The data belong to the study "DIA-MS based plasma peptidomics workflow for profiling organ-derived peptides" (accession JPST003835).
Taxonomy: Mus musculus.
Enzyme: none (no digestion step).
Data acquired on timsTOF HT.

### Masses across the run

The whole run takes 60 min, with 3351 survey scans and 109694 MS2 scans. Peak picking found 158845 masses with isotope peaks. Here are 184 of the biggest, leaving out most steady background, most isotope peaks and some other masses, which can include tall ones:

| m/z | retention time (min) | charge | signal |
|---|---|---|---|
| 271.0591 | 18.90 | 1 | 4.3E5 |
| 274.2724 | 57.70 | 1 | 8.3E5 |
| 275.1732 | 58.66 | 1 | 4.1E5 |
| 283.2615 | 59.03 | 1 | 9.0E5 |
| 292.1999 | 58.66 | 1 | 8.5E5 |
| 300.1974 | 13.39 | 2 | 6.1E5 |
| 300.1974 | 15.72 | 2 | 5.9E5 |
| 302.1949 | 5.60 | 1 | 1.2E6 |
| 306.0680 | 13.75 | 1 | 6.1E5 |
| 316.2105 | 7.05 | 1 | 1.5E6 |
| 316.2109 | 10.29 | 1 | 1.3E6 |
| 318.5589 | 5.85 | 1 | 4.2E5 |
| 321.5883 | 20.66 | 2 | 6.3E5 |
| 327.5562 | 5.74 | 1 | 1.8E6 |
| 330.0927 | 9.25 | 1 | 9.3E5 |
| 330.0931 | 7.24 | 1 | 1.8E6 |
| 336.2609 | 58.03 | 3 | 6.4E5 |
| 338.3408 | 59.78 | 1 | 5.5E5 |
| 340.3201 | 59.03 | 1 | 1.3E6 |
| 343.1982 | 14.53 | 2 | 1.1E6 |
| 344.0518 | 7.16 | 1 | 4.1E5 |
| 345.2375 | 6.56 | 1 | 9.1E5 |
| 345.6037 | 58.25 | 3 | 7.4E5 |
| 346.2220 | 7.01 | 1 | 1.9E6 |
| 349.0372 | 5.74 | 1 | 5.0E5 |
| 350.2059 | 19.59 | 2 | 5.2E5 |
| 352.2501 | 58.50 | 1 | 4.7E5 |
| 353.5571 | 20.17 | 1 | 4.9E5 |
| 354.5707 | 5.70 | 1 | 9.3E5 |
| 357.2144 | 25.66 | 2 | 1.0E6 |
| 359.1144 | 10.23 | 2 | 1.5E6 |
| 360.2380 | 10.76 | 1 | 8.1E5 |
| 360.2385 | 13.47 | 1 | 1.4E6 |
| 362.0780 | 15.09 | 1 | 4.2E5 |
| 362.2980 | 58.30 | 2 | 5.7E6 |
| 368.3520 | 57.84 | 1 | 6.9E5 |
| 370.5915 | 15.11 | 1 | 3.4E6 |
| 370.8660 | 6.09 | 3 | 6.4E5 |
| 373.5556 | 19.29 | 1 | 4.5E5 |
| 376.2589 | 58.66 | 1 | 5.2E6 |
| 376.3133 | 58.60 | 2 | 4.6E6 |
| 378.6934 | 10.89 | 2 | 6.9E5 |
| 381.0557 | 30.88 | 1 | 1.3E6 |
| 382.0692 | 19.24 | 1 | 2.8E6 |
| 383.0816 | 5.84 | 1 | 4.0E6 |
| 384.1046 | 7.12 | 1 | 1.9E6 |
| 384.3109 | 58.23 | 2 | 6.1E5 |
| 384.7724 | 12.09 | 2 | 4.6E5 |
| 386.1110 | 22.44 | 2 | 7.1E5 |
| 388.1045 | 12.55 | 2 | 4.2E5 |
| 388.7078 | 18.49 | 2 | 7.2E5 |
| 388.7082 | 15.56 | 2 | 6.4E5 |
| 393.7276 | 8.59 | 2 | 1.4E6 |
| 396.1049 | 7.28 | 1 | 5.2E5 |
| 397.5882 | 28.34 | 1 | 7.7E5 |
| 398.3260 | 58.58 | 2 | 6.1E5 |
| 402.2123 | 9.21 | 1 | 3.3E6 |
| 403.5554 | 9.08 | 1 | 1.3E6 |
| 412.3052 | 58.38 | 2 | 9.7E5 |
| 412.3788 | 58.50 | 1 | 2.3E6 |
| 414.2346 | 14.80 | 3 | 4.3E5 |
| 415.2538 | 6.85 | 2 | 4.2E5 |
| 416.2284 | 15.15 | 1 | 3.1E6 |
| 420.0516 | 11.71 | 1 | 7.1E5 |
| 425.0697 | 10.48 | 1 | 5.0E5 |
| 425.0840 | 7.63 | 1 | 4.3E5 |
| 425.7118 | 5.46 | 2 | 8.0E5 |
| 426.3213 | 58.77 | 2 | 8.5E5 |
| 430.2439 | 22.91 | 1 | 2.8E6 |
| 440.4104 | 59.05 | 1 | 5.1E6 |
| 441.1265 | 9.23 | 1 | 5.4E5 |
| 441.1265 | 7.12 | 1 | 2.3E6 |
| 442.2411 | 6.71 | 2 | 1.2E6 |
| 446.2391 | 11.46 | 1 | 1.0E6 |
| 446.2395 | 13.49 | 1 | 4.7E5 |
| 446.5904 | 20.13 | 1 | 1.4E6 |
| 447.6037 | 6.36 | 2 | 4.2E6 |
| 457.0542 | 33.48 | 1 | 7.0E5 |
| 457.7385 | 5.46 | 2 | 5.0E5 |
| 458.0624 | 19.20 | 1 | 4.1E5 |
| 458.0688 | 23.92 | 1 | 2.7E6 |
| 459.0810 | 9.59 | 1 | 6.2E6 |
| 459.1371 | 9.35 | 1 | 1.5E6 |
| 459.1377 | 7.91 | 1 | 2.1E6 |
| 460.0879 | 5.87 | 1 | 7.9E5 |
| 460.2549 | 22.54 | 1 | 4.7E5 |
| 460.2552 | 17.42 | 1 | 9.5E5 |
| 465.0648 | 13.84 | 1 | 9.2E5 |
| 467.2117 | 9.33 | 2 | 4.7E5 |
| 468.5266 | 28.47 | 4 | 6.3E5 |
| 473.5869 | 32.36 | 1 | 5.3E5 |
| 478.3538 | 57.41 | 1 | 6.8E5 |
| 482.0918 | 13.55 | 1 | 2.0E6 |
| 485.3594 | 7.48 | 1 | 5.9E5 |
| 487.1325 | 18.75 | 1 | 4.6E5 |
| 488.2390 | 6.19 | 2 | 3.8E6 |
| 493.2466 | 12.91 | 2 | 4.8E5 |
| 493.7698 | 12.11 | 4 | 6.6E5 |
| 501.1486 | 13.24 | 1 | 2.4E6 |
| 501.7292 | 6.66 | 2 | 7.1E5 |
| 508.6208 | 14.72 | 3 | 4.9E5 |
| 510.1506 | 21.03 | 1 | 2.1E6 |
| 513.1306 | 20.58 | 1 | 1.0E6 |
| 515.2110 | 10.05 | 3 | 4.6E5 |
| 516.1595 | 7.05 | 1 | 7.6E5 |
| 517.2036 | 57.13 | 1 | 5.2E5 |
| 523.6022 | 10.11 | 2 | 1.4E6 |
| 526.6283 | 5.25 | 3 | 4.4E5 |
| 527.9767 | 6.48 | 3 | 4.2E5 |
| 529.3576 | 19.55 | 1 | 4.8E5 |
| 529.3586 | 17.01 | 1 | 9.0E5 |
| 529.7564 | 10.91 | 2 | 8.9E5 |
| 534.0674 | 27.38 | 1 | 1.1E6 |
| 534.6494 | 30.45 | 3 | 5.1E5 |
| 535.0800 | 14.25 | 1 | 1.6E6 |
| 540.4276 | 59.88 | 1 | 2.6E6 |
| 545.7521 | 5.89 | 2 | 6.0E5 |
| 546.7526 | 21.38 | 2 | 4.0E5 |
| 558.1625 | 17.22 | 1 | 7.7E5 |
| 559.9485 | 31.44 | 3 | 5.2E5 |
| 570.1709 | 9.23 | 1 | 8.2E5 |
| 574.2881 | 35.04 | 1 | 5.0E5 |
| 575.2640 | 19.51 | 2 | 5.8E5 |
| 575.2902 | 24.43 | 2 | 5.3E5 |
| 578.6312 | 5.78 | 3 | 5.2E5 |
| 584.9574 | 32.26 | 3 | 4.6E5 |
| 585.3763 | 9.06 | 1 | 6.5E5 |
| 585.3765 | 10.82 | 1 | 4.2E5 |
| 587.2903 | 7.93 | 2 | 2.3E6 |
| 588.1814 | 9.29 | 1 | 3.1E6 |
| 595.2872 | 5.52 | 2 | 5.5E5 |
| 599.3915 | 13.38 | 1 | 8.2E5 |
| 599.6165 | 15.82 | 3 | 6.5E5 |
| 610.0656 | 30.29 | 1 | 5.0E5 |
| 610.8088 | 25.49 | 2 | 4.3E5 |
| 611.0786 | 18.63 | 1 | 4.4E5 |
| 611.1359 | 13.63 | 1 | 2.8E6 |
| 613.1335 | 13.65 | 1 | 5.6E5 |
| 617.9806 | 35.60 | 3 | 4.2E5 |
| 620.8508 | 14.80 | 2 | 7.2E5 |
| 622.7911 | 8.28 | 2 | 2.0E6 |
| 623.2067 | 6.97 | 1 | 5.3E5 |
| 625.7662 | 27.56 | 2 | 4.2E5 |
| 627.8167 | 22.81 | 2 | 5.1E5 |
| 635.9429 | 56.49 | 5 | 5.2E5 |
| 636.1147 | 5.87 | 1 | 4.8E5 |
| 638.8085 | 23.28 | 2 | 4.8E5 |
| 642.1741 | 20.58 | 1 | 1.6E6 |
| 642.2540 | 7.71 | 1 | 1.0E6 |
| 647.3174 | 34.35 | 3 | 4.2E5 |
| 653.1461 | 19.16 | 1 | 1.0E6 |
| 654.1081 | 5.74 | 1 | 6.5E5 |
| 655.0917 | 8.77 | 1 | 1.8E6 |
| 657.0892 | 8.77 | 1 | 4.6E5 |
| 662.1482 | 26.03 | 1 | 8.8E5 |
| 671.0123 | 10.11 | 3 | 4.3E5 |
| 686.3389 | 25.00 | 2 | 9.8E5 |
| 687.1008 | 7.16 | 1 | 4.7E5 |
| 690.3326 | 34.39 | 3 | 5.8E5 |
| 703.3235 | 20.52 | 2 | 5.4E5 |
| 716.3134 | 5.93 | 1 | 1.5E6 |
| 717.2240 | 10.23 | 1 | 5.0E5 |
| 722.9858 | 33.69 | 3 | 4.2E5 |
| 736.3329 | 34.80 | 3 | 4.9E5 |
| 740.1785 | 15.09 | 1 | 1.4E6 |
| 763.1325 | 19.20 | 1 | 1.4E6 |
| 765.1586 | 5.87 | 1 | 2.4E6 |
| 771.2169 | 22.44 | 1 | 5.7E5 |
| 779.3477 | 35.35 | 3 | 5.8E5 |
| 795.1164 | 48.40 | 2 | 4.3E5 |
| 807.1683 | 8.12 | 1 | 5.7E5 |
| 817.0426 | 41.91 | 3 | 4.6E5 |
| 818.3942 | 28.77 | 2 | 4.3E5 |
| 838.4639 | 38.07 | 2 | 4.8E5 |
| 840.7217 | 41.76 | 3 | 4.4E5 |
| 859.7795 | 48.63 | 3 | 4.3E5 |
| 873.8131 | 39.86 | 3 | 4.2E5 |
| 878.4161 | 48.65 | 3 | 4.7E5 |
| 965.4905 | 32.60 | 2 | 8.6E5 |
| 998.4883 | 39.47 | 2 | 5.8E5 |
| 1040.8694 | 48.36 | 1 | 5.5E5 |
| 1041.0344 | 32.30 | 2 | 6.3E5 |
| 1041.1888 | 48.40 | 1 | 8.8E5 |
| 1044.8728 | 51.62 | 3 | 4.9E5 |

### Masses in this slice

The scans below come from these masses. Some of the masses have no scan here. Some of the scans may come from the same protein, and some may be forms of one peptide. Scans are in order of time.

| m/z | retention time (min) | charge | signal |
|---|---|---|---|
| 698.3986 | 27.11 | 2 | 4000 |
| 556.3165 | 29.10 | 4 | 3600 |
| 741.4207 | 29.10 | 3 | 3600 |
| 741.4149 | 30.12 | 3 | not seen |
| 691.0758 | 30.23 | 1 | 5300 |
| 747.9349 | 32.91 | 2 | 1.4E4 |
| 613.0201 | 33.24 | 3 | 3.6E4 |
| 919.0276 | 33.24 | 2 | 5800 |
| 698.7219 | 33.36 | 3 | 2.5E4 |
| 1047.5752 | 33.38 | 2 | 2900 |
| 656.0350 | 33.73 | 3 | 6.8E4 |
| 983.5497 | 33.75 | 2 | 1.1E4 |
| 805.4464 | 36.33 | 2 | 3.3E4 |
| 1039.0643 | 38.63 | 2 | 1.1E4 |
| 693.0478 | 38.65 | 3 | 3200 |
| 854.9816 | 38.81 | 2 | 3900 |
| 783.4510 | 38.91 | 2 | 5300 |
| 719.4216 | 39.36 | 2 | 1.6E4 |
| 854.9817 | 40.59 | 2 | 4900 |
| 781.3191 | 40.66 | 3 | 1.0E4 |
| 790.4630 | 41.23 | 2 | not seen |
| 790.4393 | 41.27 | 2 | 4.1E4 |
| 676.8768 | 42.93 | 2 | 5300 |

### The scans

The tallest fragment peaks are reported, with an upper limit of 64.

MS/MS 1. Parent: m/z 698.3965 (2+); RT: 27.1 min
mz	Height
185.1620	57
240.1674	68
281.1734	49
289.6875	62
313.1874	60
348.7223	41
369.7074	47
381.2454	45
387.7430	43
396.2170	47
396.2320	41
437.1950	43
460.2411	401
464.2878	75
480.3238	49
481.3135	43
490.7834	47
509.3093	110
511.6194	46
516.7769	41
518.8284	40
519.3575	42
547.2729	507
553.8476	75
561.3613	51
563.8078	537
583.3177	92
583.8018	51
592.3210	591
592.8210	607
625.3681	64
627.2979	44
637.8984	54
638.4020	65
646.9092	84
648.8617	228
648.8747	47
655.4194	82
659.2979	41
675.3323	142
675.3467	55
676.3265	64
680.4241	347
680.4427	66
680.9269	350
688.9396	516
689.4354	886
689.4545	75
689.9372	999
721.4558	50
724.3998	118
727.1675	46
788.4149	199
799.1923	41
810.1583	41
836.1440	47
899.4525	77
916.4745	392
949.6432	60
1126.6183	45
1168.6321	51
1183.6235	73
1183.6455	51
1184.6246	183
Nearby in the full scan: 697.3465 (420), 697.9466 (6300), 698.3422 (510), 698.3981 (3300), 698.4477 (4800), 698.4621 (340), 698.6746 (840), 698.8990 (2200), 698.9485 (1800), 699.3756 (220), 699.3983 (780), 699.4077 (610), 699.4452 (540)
Ions assigned:
313.1874 internal PSK
460.2411 y4
480.3238 b5
547.2729 y5
563.8078 y10++
583.3177 y11-H2O++
583.8018 y11-NH3++
592.3210 y11++
592.8210 y11++ isotope
648.8617 y12++
675.3323 y6
721.4558 b7
788.4149 y7
899.4525 y8-NH3
916.4745 y8
1126.6183 y10
1183.6235 y11
Sequence: VLGPIQLQSPSKE - 0.99
Protein: Scavenger receptor cysteine-rich domain-containing protein DMBT1 (Dmbt1, Q60997)

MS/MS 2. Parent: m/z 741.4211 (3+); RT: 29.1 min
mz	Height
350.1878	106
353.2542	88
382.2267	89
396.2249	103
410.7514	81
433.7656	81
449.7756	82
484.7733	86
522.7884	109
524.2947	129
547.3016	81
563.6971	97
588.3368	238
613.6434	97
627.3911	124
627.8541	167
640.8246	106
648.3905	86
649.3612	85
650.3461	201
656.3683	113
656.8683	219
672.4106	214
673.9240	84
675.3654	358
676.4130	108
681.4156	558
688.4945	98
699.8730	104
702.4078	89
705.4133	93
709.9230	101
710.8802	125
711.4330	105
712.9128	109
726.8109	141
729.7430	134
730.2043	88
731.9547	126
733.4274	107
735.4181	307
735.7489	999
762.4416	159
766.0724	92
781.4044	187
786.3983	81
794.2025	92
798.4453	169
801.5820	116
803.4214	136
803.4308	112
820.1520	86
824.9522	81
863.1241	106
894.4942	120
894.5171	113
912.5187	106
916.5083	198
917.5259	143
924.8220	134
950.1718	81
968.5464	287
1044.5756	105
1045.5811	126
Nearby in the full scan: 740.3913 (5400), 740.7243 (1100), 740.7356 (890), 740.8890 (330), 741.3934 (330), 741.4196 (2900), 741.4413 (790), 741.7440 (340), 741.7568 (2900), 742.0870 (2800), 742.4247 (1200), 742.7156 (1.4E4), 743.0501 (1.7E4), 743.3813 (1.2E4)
Ions assigned:
350.1878 b6++
396.2249 internal GPIQ
484.7733 b9++
522.7884 y9++
524.2947 b10-H2O++
588.3368 y5
627.8541 y11++
656.3683 y12++
675.3654 y6
712.9128 y13++
735.4181 precursor-H2O+++
735.7489 precursor-NH3+++
762.4416 y14++
781.4044 b7-NH3
786.3983 y7-NH3
798.4453 b7
803.4214 y7
894.4942 b8-NH3
916.5083 y8
968.5464 b9
1044.5756 y9
1045.5811 y9 isotope
Sequence: QEKVDVVLGPIQLQSPSKEK - 0.90
Protein: Scavenger receptor cysteine-rich domain-containing protein DMBT1 (Dmbt1, Q60997)

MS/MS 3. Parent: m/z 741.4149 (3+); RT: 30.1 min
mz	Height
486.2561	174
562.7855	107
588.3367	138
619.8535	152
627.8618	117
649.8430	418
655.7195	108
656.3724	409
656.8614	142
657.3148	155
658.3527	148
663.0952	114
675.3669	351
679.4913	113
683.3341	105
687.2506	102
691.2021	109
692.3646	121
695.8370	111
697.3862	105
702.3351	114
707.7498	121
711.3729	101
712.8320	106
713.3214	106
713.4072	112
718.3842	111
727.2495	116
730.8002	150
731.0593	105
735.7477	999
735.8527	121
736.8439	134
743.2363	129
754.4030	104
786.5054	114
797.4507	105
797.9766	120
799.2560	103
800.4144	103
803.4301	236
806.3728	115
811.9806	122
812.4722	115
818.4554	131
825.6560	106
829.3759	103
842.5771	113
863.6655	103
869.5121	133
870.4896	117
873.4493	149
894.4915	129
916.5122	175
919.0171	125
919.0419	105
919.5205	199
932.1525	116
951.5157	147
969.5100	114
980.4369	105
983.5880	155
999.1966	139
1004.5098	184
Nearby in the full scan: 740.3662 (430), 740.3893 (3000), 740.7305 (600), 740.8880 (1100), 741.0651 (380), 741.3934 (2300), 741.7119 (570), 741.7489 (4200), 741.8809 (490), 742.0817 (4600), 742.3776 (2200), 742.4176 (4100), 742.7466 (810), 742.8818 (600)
Same precursor as scan 2. The peaks in common include that scan's y5, y6, y7, y8, y11++ and y12++.
Ions assigned:
588.3367 y5
627.8618 y11++
655.7195 y18+++
656.3724 y12++
658.3527 y6-NH3
675.3669 y6
735.7477 precursor-NH3+++
803.4301 y7
811.9806 y15++
894.4915 b8-NH3
916.5122 y8
919.0171 y17++
919.5205 y17++ isotope
951.5157 b9-NH3
Sequence: QEKVDVVLGPIQLQSPSKEK - 0.90
Protein: Scavenger receptor cysteine-rich domain-containing protein DMBT1 (Dmbt1, Q60997)

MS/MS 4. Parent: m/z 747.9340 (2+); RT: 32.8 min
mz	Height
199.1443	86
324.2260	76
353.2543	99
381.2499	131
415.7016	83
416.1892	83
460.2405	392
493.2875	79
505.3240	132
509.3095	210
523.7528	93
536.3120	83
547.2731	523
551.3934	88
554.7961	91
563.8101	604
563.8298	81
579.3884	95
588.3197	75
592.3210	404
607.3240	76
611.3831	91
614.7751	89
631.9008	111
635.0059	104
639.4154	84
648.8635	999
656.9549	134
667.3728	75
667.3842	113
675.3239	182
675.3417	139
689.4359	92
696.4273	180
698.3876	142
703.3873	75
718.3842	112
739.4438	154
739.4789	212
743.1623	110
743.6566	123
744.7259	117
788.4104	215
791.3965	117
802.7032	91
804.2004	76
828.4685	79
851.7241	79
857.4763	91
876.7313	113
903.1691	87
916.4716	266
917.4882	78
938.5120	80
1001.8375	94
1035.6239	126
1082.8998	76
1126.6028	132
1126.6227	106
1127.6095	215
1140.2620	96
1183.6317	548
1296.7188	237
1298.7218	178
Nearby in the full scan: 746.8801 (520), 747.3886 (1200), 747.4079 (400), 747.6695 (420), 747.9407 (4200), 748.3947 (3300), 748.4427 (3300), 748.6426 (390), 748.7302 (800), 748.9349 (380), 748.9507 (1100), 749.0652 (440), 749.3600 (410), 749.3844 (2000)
Against scan 1, the neutral mass is about 99.08 Da heavier. Recurring here: scan 1's y6, y7, y8, y10, y10++, y11, y11++ and y12++. Moved by the same mass: that scan's b5 to 579.3884 (b6 here).
Ions assigned:
199.1443 b2
381.2499 internal LGPI
460.2405 y4
547.2731 y5
551.3934 a6
563.8101 y10++
579.3884 b6
592.3210 y11++
648.8635 y12++
675.3239 y6
689.4359 b7-H2O
698.3876 y13++
788.4104 y7
916.4716 y8
1035.6239 b10
1126.6028 y10
1183.6317 y11
1296.7188 y12
Sequence: VVLGPIQLQSPSKE - 0.99
Protein: Scavenger receptor cysteine-rich domain-containing protein DMBT1 (Dmbt1, Q60997)

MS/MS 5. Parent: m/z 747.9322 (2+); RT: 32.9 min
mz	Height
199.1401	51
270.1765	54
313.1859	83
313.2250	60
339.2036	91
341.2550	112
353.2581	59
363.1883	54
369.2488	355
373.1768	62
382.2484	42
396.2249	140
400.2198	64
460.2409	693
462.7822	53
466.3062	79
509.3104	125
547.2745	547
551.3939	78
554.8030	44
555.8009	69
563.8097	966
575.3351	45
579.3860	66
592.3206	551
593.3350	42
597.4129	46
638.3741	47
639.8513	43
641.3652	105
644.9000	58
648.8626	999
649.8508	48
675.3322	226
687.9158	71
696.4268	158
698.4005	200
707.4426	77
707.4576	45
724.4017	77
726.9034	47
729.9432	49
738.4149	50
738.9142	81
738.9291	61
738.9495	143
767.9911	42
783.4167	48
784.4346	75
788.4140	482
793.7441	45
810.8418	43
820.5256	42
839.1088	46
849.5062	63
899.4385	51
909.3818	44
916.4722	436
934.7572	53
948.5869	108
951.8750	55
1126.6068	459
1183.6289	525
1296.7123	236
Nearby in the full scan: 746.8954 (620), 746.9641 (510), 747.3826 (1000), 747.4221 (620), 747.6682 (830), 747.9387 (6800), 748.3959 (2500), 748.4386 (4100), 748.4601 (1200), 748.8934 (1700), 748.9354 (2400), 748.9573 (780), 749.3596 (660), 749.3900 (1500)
Same precursor as scan 4 and at about the same time. Shared peaks include scan 4's y8, y10, y10++, y11, y11++, y12, y12++ and y13++.
Ions assigned:
199.1401 b2
313.1859 internal PSK
339.2036 internal PIQ
341.2550 a4
363.1883 y3
369.2488 b4
396.2249 internal GPIQ
400.2198 internal SPSK
460.2409 y4
466.3062 b5
547.2745 y5
551.3939 a6
554.8030 y10-H2O++
563.8097 y10++
579.3860 b6
592.3206 y11++
639.8513 y12-H2O++
648.8626 y12++
675.3322 y6
698.4005 y13++
707.4426 b7
738.9291 precursor-H2O++
788.4140 y7
820.5256 b8
899.4385 y8-NH3
916.4722 y8
948.5869 b9
1126.6068 y10
1183.6289 y11
1296.7123 y12
Sequence: VVLGPIQLQSPSKE - 0.99
Protein: Scavenger receptor cysteine-rich domain-containing protein DMBT1 (Dmbt1, Q60997)

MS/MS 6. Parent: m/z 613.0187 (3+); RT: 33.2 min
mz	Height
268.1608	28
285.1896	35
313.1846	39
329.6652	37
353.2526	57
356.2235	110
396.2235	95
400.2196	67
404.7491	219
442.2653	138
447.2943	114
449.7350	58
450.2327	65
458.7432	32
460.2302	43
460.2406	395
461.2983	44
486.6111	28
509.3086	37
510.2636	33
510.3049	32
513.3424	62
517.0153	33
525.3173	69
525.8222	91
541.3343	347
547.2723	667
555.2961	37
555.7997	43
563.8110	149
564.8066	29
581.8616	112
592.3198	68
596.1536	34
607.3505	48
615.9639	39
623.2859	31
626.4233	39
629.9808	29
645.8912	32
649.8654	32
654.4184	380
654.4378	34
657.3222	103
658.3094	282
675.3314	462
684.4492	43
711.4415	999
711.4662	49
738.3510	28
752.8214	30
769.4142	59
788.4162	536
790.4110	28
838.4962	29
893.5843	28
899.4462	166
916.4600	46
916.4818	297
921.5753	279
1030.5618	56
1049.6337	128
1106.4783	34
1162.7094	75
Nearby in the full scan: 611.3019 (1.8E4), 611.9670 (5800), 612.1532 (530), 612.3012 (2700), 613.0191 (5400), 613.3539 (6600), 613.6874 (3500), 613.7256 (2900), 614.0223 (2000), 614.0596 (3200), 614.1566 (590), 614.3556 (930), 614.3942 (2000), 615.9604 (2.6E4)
Compared with scan 4, this peptide measures about 342.18 Da heavier. Shared peaks include that scan's y4, y5, y6, y7, y8, y10++ and y11++. Shifted by that mass: scan 4's b2 to 541.3343 (b5 here), b6 to 921.5753 (b9 here).
Ions assigned:
313.1846 internal PSK
356.2235 b7++
396.2235 internal GPIQ
400.2196 internal SPSK
404.7491 b8++
442.2653 b4
449.7350 y8-H2O++
450.2327 y8-NH3++
458.7432 y8++
460.2406 y4
461.2983 b9++
513.3424 a5
525.3173 b10++
541.3343 b5
547.2723 y5
555.2961 y10-NH3++
555.7997 y10-NH3++ isotope
563.8110 y10++
581.8616 b11++
592.3198 y11++
607.3505 precursor-NH3+++
626.4233 a6
645.8912 b12++
654.4184 b6
657.3222 y6-H2O
658.3094 y6-NH3
675.3314 y6
711.4415 b7
788.4162 y7
893.5843 a9
899.4462 y8-NH3
916.4818 y8
921.5753 b9
1049.6337 b10
1162.7094 b11
Sequence: KVDVVLGPIQLQSPSKE - 0.99
Protein: Scavenger receptor cysteine-rich domain-containing protein DMBT1 (Dmbt1, Q60997)

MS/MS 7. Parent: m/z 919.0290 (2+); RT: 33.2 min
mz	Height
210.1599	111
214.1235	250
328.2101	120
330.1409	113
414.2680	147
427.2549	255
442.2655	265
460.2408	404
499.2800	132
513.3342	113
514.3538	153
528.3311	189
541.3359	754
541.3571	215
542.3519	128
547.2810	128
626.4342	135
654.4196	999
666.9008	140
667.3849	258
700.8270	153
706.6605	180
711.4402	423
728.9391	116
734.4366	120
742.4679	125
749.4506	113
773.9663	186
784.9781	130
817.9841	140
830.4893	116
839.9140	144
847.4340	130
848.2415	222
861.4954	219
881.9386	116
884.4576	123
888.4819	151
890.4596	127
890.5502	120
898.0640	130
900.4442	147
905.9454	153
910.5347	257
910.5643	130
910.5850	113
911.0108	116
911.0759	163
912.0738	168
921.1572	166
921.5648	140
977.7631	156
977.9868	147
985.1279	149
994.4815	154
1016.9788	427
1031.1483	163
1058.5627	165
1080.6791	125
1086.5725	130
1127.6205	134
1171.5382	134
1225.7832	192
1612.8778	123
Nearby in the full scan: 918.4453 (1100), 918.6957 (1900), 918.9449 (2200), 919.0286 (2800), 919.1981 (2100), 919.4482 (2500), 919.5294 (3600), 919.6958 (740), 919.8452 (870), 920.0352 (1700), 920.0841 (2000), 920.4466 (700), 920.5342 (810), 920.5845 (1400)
The same neutral mass as scan 6, at another charge and at about the same time. Shared peaks include that scan's b4, b5, b6, b7 and y4.
Ions assigned:
210.1599 b2-H2O
427.2549 internal DVVL
442.2655 b4
460.2408 y4
541.3359 b5
654.4196 b6
711.4402 b7
Sequence: KVDVVLGPIQLQSPSKE - 0.90
Protein: Scavenger receptor cysteine-rich domain-containing protein DMBT1 (Dmbt1, Q60997)

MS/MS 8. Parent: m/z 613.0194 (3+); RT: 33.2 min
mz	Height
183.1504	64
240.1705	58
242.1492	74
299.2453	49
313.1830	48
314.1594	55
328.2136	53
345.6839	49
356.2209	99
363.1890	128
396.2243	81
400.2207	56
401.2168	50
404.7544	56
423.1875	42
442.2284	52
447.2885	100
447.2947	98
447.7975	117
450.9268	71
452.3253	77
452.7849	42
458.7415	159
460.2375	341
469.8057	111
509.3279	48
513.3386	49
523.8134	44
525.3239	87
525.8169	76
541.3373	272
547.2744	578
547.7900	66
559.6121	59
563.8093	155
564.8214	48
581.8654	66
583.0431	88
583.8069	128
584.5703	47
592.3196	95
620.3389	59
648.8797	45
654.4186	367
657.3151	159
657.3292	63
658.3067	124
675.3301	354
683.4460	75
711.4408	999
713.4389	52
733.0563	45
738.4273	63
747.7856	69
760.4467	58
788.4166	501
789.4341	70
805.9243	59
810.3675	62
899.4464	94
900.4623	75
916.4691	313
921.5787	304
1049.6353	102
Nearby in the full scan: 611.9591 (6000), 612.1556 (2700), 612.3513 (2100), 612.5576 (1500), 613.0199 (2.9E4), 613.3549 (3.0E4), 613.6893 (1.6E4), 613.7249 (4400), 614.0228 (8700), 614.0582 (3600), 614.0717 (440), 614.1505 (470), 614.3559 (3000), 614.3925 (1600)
The same precursor as scan 6 and at about the same time. Recurring here: that scan's y4, y5, y6, y7, y8, y8++, y10++ and y11++.
Ions assigned:
242.1492 internal IQ
356.2209 b7++
363.1890 y3
396.2243 internal GPIQ
400.2207 internal SPSK
404.7544 b8++
442.2284 y4-H2O
452.7849 b9-NH3++
458.7415 y8++
460.2375 y4
513.3386 a5
525.3239 b10++
541.3373 b5
547.2744 y5
563.8093 y10++
581.8654 b11++
583.8069 y11-NH3++
592.3196 y11++
654.4186 b6
657.3151 y6-H2O
658.3067 y6-NH3
675.3301 y6
683.4460 a7
711.4408 b7
788.4166 y7
899.4464 y8-NH3
916.4691 y8
921.5787 b9
1049.6353 b10
Sequence: KVDVVLGPIQLQSPSKE - 0.99
Protein: Scavenger receptor cysteine-rich domain-containing protein DMBT1 (Dmbt1, Q60997)

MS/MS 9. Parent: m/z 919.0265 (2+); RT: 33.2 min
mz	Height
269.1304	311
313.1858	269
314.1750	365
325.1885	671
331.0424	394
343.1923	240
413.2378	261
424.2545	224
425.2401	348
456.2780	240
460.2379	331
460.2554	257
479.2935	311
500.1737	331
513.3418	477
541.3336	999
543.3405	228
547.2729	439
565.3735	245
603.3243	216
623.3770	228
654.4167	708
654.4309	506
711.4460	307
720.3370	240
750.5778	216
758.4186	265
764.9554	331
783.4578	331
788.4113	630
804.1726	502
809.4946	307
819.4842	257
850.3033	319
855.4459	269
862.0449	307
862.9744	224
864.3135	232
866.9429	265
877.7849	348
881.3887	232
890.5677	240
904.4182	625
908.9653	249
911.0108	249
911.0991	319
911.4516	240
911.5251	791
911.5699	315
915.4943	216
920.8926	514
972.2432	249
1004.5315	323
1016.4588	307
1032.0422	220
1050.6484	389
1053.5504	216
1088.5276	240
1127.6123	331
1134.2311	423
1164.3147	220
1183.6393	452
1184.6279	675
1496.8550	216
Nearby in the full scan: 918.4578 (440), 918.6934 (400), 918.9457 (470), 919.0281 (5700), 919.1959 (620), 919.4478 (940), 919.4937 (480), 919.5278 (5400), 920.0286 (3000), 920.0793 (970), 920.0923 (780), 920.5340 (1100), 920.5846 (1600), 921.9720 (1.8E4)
Same neutral mass as scan 8, in a different charge state and at about the same time. The peaks in common include that scan's b5, b6, b7, y4, y5 and y7.
Ions assigned:
313.1858 internal PSK
325.1885 b3-H2O
343.1923 b3
413.2378 internal VDVV
424.2545 b4-H2O
425.2401 b4-NH3
460.2379 y4
513.3418 a5
541.3336 b5
547.2729 y5
654.4167 b6
711.4460 b7
788.4113 y7
1183.6393 y11
Sequence: KVDVVLGPIQLQSPSKE - 0.90
Protein: Scavenger receptor cysteine-rich domain-containing protein DMBT1 (Dmbt1, Q60997)

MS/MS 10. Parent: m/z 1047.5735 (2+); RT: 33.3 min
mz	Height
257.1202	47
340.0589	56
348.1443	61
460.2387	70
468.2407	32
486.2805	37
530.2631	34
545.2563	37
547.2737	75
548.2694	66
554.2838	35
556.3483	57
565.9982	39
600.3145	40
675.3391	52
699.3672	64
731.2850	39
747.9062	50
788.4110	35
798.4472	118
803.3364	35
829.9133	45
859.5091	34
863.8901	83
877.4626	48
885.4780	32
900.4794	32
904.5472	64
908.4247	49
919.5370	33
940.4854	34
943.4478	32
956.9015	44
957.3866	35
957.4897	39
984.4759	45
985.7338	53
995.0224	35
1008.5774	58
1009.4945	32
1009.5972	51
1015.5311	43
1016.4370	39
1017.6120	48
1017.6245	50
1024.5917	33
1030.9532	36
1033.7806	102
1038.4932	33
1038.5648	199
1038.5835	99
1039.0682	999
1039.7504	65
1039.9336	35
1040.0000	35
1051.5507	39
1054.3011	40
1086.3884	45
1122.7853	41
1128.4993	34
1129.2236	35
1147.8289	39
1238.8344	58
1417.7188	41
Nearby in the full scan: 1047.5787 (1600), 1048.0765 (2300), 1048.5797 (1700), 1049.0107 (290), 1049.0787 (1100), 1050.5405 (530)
Against scan 3, this peptide measures about 128.09 Da lighter. Moved by the same mass: scan 3's y5 to 460.2387 (y4 here), y6 to 547.2737 (y5 here), y7 to 675.3391 (y6 here), y8 to 788.4110 (y7 here).
Ions assigned:
460.2387 y4
468.2407 b4-NH3
547.2737 y5
675.3391 y6
699.3672 b6
788.4110 y7
798.4472 b7
1038.5648 precursor-H2O++
1039.0682 precursor-NH3++
Sequence: QEKVDVVLGPIQLQSPSKE - 0.90
Protein: Scavenger receptor cysteine-rich domain-containing protein DMBT1 (Dmbt1, Q60997)

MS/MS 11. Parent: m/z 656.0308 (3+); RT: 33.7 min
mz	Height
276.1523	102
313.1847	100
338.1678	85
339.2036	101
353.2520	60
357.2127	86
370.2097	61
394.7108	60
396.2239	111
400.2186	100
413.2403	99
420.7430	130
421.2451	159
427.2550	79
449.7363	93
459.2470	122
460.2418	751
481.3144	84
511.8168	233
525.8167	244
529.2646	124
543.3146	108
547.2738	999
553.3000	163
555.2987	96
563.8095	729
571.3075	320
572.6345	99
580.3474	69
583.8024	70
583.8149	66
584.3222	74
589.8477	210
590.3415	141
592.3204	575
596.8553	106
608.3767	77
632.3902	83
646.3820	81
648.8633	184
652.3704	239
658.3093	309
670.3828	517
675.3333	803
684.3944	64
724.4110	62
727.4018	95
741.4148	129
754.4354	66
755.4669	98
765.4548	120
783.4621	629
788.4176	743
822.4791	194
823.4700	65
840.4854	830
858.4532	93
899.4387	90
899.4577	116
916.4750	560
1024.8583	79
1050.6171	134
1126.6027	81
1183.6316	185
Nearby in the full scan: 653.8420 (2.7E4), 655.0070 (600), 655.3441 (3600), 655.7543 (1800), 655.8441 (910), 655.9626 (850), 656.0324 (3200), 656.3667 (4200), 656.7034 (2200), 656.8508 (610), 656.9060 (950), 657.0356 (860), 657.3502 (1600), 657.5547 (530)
Against scan 10, the neutral mass is about 128.06 Da lighter. Recurring here: that scan's y4, y5, y6 and y7. Moved by the same mass: that scan's b6 to 571.3075 (b5 here), b7 to 670.3828 (b6 here).
Ions assigned:
276.1523 y2
313.1847 internal PSK
338.1678 y6++
339.2036 b3-H2O
357.2127 b3
370.2097 internal QLQ
394.7108 y7++
396.2239 internal GPIQ
400.2186 internal SPSK
413.2403 internal VDVV
420.7430 b8++
427.2550 internal DVVL
449.7363 y8-H2O++
460.2418 y4
525.8167 b10++
529.2646 y5-H2O
543.3146 a5
547.2738 y5
553.3000 b5-H2O
555.2987 y10-NH3++
563.8095 y10++
571.3075 b5
580.3474 internal PIQLQ
583.8024 y11-NH3++
589.8477 b11++
592.3204 y11++
646.3820 b12++
648.8633 y12++
652.3704 b6-H2O
658.3093 y6-NH3
670.3828 b6
675.3333 y6
755.4669 a7
765.4548 b7-H2O
783.4621 b7
788.4176 y7
822.4791 b8-H2O
823.4700 b8-NH3
840.4854 b8
899.4387 y8-NH3
916.4750 y8
1050.6171 b10
1126.6027 y10
1183.6316 y11
Sequence: EKVDVVLGPIQLQSPSKE - 0.99
Protein: Scavenger receptor cysteine-rich domain-containing protein DMBT1 (Dmbt1, Q60997)

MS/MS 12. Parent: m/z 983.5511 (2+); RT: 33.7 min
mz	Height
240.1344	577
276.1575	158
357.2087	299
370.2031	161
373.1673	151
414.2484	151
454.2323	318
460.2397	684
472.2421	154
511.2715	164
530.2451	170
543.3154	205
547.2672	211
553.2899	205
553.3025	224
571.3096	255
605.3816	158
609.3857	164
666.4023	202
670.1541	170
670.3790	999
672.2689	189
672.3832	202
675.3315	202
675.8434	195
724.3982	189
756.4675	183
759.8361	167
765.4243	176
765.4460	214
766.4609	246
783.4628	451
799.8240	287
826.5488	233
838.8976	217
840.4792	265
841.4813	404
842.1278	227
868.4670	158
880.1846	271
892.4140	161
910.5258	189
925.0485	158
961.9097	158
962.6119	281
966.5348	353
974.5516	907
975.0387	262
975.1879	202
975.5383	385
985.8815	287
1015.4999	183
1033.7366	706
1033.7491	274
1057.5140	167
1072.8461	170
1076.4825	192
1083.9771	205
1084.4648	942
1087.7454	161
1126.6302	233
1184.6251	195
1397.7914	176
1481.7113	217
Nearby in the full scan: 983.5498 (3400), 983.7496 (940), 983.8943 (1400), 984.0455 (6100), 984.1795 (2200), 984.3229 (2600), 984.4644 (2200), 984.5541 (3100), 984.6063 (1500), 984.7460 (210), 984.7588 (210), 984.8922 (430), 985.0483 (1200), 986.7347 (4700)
The same neutral mass as scan 11, at another charge and at about the same time. Shared peaks include scan 11's b5, b6, b7, b8, y2, y4, y5 and y6.
Ions assigned:
240.1344 b2-H2O
276.1575 y2
357.2087 b3
454.2323 b4-H2O
460.2397 y4
472.2421 b4
530.2451 y5-NH3
543.3154 a5
547.2672 y5
553.3025 b5-H2O
571.3096 b5
670.3790 b6
675.3315 y6
765.4460 b7-H2O
783.4628 b7
840.4792 b8
910.5258 y17-NH3++
974.5516 precursor-H2O++
975.0387 precursor-NH3++
975.5383 precursor-NH3++ isotope
1126.6302 y10
Sequence: EKVDVVLGPIQLQSPSKE - 0.99
Protein: Scavenger receptor cysteine-rich domain-containing protein DMBT1 (Dmbt1, Q60997)

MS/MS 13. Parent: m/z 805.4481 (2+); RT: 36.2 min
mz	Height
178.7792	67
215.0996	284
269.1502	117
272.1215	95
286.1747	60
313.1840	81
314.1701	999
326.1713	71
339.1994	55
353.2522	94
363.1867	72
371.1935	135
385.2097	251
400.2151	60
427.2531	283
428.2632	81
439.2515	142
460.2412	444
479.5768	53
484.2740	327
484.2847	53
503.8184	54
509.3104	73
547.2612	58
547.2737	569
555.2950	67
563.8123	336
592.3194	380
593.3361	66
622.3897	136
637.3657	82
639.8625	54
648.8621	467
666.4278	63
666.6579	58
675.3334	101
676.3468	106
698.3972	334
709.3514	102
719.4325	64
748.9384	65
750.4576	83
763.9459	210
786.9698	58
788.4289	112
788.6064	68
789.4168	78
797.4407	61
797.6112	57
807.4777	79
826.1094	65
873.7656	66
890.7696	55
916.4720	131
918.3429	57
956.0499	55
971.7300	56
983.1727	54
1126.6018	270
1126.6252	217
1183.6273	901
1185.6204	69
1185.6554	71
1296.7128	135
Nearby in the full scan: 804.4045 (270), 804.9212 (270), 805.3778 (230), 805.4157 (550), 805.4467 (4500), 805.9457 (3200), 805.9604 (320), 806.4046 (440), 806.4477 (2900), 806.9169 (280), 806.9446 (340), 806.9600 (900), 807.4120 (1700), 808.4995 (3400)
Relative to scan 4, this peptide measures about 115.03 Da heavier. Shared peaks include scan 4's y8, y10, y10++, y11, y11++, y12, y12++ and y13++. Moved by the same mass: that scan's b2 to 314.1701 (b3 here).
Ions assigned:
215.0996 b2
272.1215 internal SPS
286.1747 a3
313.1840 internal PSK
314.1701 b3
339.1994 internal PIQ
363.1867 y3
400.2151 internal SPSK
427.2531 b4
460.2412 y4
484.2740 b5
547.2737 y5
555.2950 y10-NH3++
563.8123 y10++
592.3194 y11++
639.8625 y12-H2O++
648.8621 y12++
675.3334 y6
698.3972 y13++
788.4289 y7
916.4720 y8
1126.6018 y10
1183.6273 y11
1296.7128 y12
Sequence: DVVLGPIQLQSPSKE - 0.99
Protein: Scavenger receptor cysteine-rich domain-containing protein DMBT1 (Dmbt1, Q60997)

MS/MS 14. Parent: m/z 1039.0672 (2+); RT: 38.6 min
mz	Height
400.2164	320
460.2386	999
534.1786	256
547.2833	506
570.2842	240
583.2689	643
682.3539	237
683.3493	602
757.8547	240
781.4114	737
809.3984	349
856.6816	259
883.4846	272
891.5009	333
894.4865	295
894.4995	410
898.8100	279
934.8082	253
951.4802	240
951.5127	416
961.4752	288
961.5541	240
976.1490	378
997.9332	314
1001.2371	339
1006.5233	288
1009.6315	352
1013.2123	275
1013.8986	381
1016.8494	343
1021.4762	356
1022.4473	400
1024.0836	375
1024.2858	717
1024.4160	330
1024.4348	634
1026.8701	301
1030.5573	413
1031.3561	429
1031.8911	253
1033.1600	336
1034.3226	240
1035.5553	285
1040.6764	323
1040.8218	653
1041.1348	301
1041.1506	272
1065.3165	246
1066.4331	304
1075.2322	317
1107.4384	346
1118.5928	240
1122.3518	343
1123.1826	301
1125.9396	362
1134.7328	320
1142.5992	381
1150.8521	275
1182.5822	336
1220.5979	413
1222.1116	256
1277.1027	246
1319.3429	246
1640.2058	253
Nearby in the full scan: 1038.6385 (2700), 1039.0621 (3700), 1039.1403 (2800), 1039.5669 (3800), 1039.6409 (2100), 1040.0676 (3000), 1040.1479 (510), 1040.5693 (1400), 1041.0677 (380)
Relative to scan 12, this peptide measures about 111.03 Da heavier. Recurring here: that scan's y4. Moved by the same mass: that scan's b4 to 583.2689 (b5 here), b5 to 682.3539 (b6 here), b6 to 781.4114 (b7 here), b7 to 894.4995 (b8 here), b8 to 951.5127 (b9 here).
Ions assigned:
460.2386 y4
583.2689 b5
682.3539 b6
781.4114 b7
894.4995 b8
951.5127 b9
1030.5573 precursor-NH3++
Sequence: [Gln->pyro-Glu]-QEKVDVVLGPIQLQSPSKE - 0.90
Protein: Scavenger receptor cysteine-rich domain-containing protein DMBT1 (Dmbt1, Q60997)

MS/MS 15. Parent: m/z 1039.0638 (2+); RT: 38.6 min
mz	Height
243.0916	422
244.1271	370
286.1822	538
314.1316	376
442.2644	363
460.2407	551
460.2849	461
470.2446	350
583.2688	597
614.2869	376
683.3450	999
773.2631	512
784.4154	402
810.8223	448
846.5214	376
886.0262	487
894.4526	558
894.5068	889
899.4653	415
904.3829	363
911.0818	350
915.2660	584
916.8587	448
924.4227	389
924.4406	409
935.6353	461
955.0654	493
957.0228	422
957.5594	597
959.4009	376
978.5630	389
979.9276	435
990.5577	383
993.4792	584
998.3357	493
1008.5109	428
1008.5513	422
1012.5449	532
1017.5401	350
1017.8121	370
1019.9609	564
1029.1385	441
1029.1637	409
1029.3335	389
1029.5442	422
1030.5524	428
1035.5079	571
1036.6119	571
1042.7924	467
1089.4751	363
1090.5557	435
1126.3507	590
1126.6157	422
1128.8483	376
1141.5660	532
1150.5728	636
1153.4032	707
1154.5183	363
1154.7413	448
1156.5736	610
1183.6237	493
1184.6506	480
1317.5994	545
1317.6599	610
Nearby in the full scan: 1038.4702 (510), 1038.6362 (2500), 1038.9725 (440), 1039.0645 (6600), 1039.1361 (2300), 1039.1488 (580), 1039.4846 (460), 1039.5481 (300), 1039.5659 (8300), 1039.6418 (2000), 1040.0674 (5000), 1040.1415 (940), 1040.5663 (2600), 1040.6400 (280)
The same precursor as scan 14 and at about the same time. Shared peaks include scan 14's b5, b8 and y4.
Ions assigned:
460.2407 y4
583.2688 b5
894.5068 b8
957.0228 b18-NH3++
1012.5449 y9-NH3
1029.5442 y9
1030.5524 precursor-NH3++
1126.6157 y10
1183.6237 y11
Sequence: [Gln->pyro-Glu]-QEKVDVVLGPIQLQSPSKE - 0.90
Protein: Scavenger receptor cysteine-rich domain-containing protein DMBT1 (Dmbt1, Q60997)

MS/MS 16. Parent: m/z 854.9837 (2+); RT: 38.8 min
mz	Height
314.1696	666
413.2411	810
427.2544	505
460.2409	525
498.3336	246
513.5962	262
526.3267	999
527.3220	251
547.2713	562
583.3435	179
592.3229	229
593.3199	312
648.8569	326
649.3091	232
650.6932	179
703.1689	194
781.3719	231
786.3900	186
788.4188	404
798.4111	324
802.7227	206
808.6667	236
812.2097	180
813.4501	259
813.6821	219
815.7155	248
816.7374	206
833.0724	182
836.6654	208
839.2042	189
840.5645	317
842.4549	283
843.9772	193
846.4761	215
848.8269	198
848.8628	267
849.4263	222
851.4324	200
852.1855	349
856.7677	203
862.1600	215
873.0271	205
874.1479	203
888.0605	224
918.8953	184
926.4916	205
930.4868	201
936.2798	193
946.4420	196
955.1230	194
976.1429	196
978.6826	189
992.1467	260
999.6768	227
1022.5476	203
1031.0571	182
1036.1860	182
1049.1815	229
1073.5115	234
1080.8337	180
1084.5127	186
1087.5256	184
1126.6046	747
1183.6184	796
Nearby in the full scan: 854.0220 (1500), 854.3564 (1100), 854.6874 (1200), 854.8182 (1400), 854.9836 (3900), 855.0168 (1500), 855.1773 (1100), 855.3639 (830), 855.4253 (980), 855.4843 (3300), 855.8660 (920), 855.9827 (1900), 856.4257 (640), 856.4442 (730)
Compared with scan 13, the neutral mass is about 99.07 Da heavier. Recurring here: that scan's y4, y5, y7, y10, y11, y11++ and y12++. Shifted by that mass: that scan's b2 to 314.1696 (b3 here), b3 to 413.2411 (b4 here), b4 to 526.3267 (b5 here), b5 to 583.3435 (b6 here).
Ions assigned:
314.1696 b3
413.2411 b4
427.2544 internal DVVL
460.2409 y4
526.3267 b5
547.2713 y5
583.3435 b6
592.3229 y11++
648.8569 y12++
788.4188 y7
846.4761 precursor-NH3++
1126.6046 y10
1183.6184 y11
Sequence: VDVVLGPIQLQSPSKE - 0.90
Protein: Scavenger receptor cysteine-rich domain-containing protein DMBT1 (Dmbt1, Q60997)

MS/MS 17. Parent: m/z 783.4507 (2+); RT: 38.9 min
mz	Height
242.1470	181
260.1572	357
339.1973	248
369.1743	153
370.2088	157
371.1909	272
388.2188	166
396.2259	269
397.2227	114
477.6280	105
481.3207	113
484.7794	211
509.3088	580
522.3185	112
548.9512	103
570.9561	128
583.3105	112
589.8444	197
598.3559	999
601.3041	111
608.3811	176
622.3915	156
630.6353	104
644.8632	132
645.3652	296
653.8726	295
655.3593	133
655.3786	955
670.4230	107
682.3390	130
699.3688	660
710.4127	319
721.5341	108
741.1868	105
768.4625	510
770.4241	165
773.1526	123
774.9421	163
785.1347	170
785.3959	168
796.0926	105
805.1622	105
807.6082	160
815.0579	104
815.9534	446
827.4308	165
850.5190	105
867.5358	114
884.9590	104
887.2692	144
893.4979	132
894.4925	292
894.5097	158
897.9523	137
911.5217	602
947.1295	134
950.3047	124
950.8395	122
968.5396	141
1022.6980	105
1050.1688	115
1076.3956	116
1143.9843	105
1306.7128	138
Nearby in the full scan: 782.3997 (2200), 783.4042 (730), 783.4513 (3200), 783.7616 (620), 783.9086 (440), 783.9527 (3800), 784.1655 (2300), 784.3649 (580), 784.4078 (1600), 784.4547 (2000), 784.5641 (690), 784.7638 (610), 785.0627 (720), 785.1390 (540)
Compared with scan 2, this peptide measures about 656.35 Da lighter. Recurring here: that scan's b9 and b9++. Shifted by that mass: scan 2's y8 to 260.1572 (y2 here), y9 to 388.2188 (y3 here).
Ions assigned:
260.1572 y2
369.1743 b3-NH3
370.2088 y3-H2O
371.1909 y3-NH3
388.2188 y3
396.2259 internal GPIQ
484.7794 b9++
589.8444 b11++
598.3559 y5
644.8632 b12-H2O++
645.3652 b12-NH3++
653.8726 b12++
655.3786 y6
682.3390 b6-NH3
699.3688 b6
710.4127 b13++
768.4625 y7
774.9421 precursor-NH3++
867.5358 y8
894.4925 b8-NH3
911.5217 b8
968.5396 b9
Sequence: QEKVDVVLGPIQLQ - 0.99
Protein: Scavenger receptor cysteine-rich domain-containing protein DMBT1 (Dmbt1, Q60997)

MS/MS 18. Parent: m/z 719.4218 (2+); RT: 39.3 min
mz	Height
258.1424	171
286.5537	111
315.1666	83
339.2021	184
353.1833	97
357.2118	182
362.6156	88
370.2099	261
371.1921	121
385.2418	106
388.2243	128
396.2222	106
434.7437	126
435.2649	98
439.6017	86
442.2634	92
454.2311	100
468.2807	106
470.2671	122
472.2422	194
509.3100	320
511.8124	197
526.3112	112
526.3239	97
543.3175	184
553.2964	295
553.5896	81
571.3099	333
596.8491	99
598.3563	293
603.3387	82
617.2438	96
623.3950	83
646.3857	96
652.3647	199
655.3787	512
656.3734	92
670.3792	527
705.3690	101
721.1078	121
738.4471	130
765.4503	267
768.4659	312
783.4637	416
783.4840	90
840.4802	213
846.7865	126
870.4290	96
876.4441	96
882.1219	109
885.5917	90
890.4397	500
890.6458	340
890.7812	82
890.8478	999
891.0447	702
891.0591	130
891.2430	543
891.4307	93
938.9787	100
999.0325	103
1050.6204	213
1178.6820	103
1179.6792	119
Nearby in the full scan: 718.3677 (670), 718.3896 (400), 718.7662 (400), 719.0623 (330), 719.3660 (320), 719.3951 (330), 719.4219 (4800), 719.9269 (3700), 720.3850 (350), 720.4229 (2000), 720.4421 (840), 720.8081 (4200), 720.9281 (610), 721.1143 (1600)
Relative to scan 17, this peptide measures about 128.06 Da lighter. Recurring here: scan 17's y3, y5, y6 and y7. Moved by the same mass, divided by the ion's charge: scan 17's b6 to 571.3099 (b5 here), b8 to 783.4637 (b7 here), b9 to 840.4802 (b8 here), b13++ to 646.3857 (b12++ here).
Ions assigned:
258.1424 b2
339.2021 b3-H2O
357.2118 b3
370.2099 y3-H2O
371.1921 y3-NH3
388.2243 y3
396.2222 internal GPIQ
442.2634 internal KVDV
454.2311 b4-H2O
472.2422 b4
543.3175 a5
553.2964 b5-H2O
571.3099 b5
598.3563 y5
646.3857 b12++
652.3647 b6-H2O
655.3787 y6
670.3792 b6
765.4503 b7-H2O
768.4659 y7
783.4637 b7
840.4802 b8
1050.6204 b10
1178.6820 b11
1179.6792 b11 isotope
Sequence: EKVDVVLGPIQLQ - 0.99
Protein: Scavenger receptor cysteine-rich domain-containing protein DMBT1 (Dmbt1, Q60997)

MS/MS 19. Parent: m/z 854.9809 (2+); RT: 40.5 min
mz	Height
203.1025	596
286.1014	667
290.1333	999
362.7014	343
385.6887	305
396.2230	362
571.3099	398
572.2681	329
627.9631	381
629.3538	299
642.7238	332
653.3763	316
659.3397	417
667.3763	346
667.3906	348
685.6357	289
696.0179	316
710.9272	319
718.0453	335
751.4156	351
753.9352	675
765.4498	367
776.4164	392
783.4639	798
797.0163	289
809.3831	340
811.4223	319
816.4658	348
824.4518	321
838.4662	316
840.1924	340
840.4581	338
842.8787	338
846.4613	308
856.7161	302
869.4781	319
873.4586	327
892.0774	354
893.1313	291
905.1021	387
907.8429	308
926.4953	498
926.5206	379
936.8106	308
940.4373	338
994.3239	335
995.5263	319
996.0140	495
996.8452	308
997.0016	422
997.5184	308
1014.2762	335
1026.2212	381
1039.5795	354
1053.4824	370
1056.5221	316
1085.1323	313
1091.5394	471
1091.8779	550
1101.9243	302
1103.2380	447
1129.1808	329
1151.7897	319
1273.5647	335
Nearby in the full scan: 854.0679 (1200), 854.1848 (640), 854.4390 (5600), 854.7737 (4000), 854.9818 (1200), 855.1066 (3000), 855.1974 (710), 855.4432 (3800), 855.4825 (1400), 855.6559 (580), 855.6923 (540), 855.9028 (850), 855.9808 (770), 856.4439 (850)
Relative to scan 11, the neutral mass is about 257.12 Da lighter. The peaks in common include scan 11's b5 and b7. Moved by the same mass: that scan's y8 to 659.3397 (y6 here), y10 to 869.4781 (y8 here), y11 to 926.4953 (y9 here).
Ions assigned:
203.1025 y2
290.1333 y3
396.2230 internal GPIQ
571.3099 b5
659.3397 y6
667.3763 internal PIQLQS
753.9352 b14++
765.4498 b7-H2O
783.4639 b7
846.4613 precursor-NH3++
869.4781 y8
926.4953 y9
1039.5795 y10
Sequence: EKVDVVLGPIQLQSPS - 0.90
Protein: Scavenger receptor cysteine-rich domain-containing protein DMBT1 (Dmbt1, Q60997)

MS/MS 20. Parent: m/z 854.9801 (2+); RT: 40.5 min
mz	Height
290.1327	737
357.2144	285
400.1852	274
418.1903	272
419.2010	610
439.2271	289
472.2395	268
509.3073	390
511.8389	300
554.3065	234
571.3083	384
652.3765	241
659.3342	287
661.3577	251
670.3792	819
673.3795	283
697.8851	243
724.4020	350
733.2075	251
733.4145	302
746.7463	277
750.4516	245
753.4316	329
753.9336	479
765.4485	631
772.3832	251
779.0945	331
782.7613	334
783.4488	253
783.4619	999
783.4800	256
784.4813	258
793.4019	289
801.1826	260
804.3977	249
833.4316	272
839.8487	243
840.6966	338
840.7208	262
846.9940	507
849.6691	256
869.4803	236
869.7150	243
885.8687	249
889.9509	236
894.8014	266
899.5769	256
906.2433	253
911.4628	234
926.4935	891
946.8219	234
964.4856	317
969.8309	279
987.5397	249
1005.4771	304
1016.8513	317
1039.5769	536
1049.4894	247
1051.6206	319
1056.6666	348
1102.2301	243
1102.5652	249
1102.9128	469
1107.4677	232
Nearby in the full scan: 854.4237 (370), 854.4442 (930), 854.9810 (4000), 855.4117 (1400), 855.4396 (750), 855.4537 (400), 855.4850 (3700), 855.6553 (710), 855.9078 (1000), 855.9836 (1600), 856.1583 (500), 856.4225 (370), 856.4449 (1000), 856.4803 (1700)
Same precursor as scan 19 and at about the same time. The peaks in common include scan 19's b5, b7, b14++, y3, y6, y8, y9 and y10.
Ions assigned:
290.1327 y3
357.2144 b3
400.1852 y4-H2O
418.1903 y4
472.2395 b4
571.3083 b5
652.3765 b6-H2O
659.3342 y6
670.3792 b6
753.9336 b14++
765.4485 b7-H2O
783.4619 b7
869.4803 y8
926.4935 y9
1039.5769 y10
Sequence: EKVDVVLGPIQLQSPS - 0.99
Protein: Scavenger receptor cysteine-rich domain-containing protein DMBT1 (Dmbt1, Q60997)

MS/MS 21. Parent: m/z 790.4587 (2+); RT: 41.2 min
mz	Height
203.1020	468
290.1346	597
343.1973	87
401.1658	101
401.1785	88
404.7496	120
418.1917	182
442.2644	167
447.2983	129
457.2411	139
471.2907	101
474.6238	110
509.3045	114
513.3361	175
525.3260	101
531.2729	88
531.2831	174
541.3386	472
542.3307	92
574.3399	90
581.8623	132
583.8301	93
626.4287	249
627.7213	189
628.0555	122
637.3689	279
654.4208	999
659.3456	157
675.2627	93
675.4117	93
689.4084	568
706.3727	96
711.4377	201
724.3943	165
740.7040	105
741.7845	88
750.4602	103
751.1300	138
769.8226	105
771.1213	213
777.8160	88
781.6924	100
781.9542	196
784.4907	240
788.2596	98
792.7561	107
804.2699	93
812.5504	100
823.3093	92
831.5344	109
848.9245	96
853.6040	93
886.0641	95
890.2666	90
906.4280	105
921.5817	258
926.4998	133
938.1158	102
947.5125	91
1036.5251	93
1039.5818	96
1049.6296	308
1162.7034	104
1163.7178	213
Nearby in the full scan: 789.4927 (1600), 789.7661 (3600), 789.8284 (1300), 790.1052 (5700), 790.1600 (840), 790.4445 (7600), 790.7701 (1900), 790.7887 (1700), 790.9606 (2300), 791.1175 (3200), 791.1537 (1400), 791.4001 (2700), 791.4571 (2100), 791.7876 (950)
Relative to scan 20, the neutral mass is about 129.04 Da lighter. Shared peaks include that scan's y3, y4, y6, y9 and y10. Shifted by that mass, divided by the ion's charge: that scan's b4 to 343.1973 (b3 here), b5 to 442.2644 (b4 here), b6 to 541.3386 (b5 here), b7 to 654.4208 (b6 here), b14++ to 689.4084 (b13++ here).
Ions assigned:
203.1020 y2
290.1346 y3
343.1973 b3
401.1658 y4-NH3
404.7496 b8++
418.1917 y4
442.2644 b4
457.2411 internal QLQS
513.3361 a5
525.3260 b10++
531.2729 y5
541.3386 b5
581.8623 b11++
637.3689 b12-NH3++
654.4208 b6
659.3456 y6
689.4084 b13++
711.4377 b7
781.9542 precursor-NH3++
921.5817 b9
926.4998 y9
1039.5818 y10
1049.6296 b10
1162.7034 b11
Sequence: KVDVVLGPIQLQSPS - 0.99
Protein: Scavenger receptor cysteine-rich domain-containing protein DMBT1 (Dmbt1, Q60997)

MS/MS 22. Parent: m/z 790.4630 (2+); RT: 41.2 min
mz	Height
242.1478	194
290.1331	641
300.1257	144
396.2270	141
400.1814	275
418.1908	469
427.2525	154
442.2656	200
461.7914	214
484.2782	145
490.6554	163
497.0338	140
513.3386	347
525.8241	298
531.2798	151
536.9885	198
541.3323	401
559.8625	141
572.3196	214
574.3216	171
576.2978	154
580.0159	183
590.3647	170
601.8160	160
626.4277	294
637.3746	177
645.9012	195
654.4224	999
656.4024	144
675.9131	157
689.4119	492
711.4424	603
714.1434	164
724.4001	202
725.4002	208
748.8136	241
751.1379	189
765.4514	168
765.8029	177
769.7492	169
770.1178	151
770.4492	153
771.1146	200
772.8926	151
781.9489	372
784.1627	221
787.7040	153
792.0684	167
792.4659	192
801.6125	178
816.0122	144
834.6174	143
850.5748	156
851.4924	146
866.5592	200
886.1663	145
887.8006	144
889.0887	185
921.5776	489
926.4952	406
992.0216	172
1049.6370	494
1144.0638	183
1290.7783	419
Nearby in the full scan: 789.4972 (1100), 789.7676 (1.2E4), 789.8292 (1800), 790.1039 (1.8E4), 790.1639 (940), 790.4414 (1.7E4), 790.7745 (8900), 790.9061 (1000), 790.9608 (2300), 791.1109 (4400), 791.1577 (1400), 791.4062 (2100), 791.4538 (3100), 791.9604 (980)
The same precursor as scan 21 and at about the same time. Shared peaks include that scan's b7, b9, b10, b13++, y3, y4, y5 and y9.
Ions assigned:
242.1478 internal IQ
290.1331 y3
396.2270 internal GPIQ
400.1814 y4-H2O
418.1908 y4
427.2525 internal DVVL
442.2656 b4
513.3386 a5
531.2798 y5
541.3323 b5
626.4277 a6
637.3746 b12-NH3++
645.9012 b12++
654.4224 b6
689.4119 b13++
711.4424 b7
781.9489 precursor-NH3++
921.5776 b9
926.4952 y9
1049.6370 b10
1290.7783 b12
Sequence: KVDVVLGPIQLQSPS - 0.99
Protein: Scavenger receptor cysteine-rich domain-containing protein DMBT1 (Dmbt1, Q60997)

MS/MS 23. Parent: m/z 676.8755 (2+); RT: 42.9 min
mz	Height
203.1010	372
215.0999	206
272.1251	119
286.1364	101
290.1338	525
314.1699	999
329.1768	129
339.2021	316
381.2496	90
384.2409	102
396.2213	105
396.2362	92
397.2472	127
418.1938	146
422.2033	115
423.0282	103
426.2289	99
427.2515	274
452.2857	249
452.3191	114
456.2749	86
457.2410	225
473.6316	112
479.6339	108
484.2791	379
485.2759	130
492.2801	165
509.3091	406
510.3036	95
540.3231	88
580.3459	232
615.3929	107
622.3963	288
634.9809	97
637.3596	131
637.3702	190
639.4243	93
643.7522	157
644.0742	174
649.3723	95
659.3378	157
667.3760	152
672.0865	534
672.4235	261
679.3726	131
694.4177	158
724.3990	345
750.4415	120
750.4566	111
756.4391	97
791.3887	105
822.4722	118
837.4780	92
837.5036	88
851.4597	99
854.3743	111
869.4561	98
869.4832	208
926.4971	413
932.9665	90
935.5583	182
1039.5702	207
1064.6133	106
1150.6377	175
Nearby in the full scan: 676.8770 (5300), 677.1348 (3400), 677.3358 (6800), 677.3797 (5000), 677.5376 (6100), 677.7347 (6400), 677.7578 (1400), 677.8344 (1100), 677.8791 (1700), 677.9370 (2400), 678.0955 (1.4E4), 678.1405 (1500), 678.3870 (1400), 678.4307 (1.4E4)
Relative to scan 21, the neutral mass is about 227.17 Da lighter. Recurring here: scan 21's y2, y3, y4, y6, y9 and y10. Shifted by that mass: that scan's b4 to 215.0999 (b2 here), b5 to 314.1699 (b3 here), b6 to 427.2515 (b4 here), b7 to 484.2791 (b5 here), b9 to 694.4177 (b7 here).
Ions assigned:
203.1010 y2
215.0999 b2
272.1251 y3-H2O
290.1338 y3
314.1699 b3
339.2021 internal PIQ
381.2496 internal LGPI
396.2213 internal GPIQ
418.1938 y4
427.2515 b4
452.2857 internal PIQL
457.2410 internal QLQS
484.2791 b5
580.3459 internal PIQLQ
659.3378 y6
667.3760 internal PIQLQS
694.4177 b7
822.4722 b8
851.4597 y8-H2O
869.4832 y8
926.4971 y9
935.5583 b9
1039.5702 y10
1150.6377 b11
Sequence: DVVLGPIQLQSPS - 0.99
Protein: Scavenger receptor cysteine-rich domain-containing protein DMBT1 (Dmbt1, Q60997)

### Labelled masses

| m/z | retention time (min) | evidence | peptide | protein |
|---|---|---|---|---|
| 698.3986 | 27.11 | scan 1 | VLGPIQLQSPSKE | Dmbt1 |
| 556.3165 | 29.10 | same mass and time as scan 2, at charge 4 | QEKVDVVLGPIQLQSPSKEK | Dmbt1 |
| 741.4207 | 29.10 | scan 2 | QEKVDVVLGPIQLQSPSKEK | Dmbt1 |
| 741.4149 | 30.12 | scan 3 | QEKVDVVLGPIQLQSPSKEK | Dmbt1 |
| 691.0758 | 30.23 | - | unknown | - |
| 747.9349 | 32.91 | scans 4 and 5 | VVLGPIQLQSPSKE | Dmbt1 |
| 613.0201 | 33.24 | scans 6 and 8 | KVDVVLGPIQLQSPSKE | Dmbt1 |
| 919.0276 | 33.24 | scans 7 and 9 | KVDVVLGPIQLQSPSKE | Dmbt1 |
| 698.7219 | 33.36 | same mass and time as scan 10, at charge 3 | QEKVDVVLGPIQLQSPSKE | Dmbt1 |
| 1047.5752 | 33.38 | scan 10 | QEKVDVVLGPIQLQSPSKE | Dmbt1 |
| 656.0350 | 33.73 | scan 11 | EKVDVVLGPIQLQSPSKE | Dmbt1 |
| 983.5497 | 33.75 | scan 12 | EKVDVVLGPIQLQSPSKE | Dmbt1 |
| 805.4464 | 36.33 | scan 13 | DVVLGPIQLQSPSKE | Dmbt1 |
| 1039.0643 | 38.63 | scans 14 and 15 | [Gln->pyro-Glu]-QEKVDVVLGPIQLQSPSKE | Dmbt1 |
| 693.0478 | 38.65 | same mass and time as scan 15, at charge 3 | [Gln->pyro-Glu]-QEKVDVVLGPIQLQSPSKE | Dmbt1 |
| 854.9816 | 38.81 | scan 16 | VDVVLGPIQLQSPSKE | Dmbt1 |
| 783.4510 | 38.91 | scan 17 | QEKVDVVLGPIQLQ | Dmbt1 |
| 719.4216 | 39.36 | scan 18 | EKVDVVLGPIQLQ | Dmbt1 |
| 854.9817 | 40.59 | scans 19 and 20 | EKVDVVLGPIQLQSPS | Dmbt1 |
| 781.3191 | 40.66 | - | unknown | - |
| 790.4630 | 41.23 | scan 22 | KVDVVLGPIQLQSPS | Dmbt1 |
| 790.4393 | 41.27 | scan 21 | KVDVVLGPIQLQSPS | Dmbt1 |
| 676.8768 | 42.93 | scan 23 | DVVLGPIQLQSPS | Dmbt1 |

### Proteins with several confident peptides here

- Scans 1, 2, 3, 4, 5, 6, 7, 8, 9, 10, 11, 12, 13, 14, 15, 16, 17, 18, 19, 20, 21, 22 and 23: 13 peptides of Scavenger receptor cysteine-rich domain-containing protein DMBT1 (Dmbt1, Q60997). These scans cover residues 2008-2027 of its 2085 residues.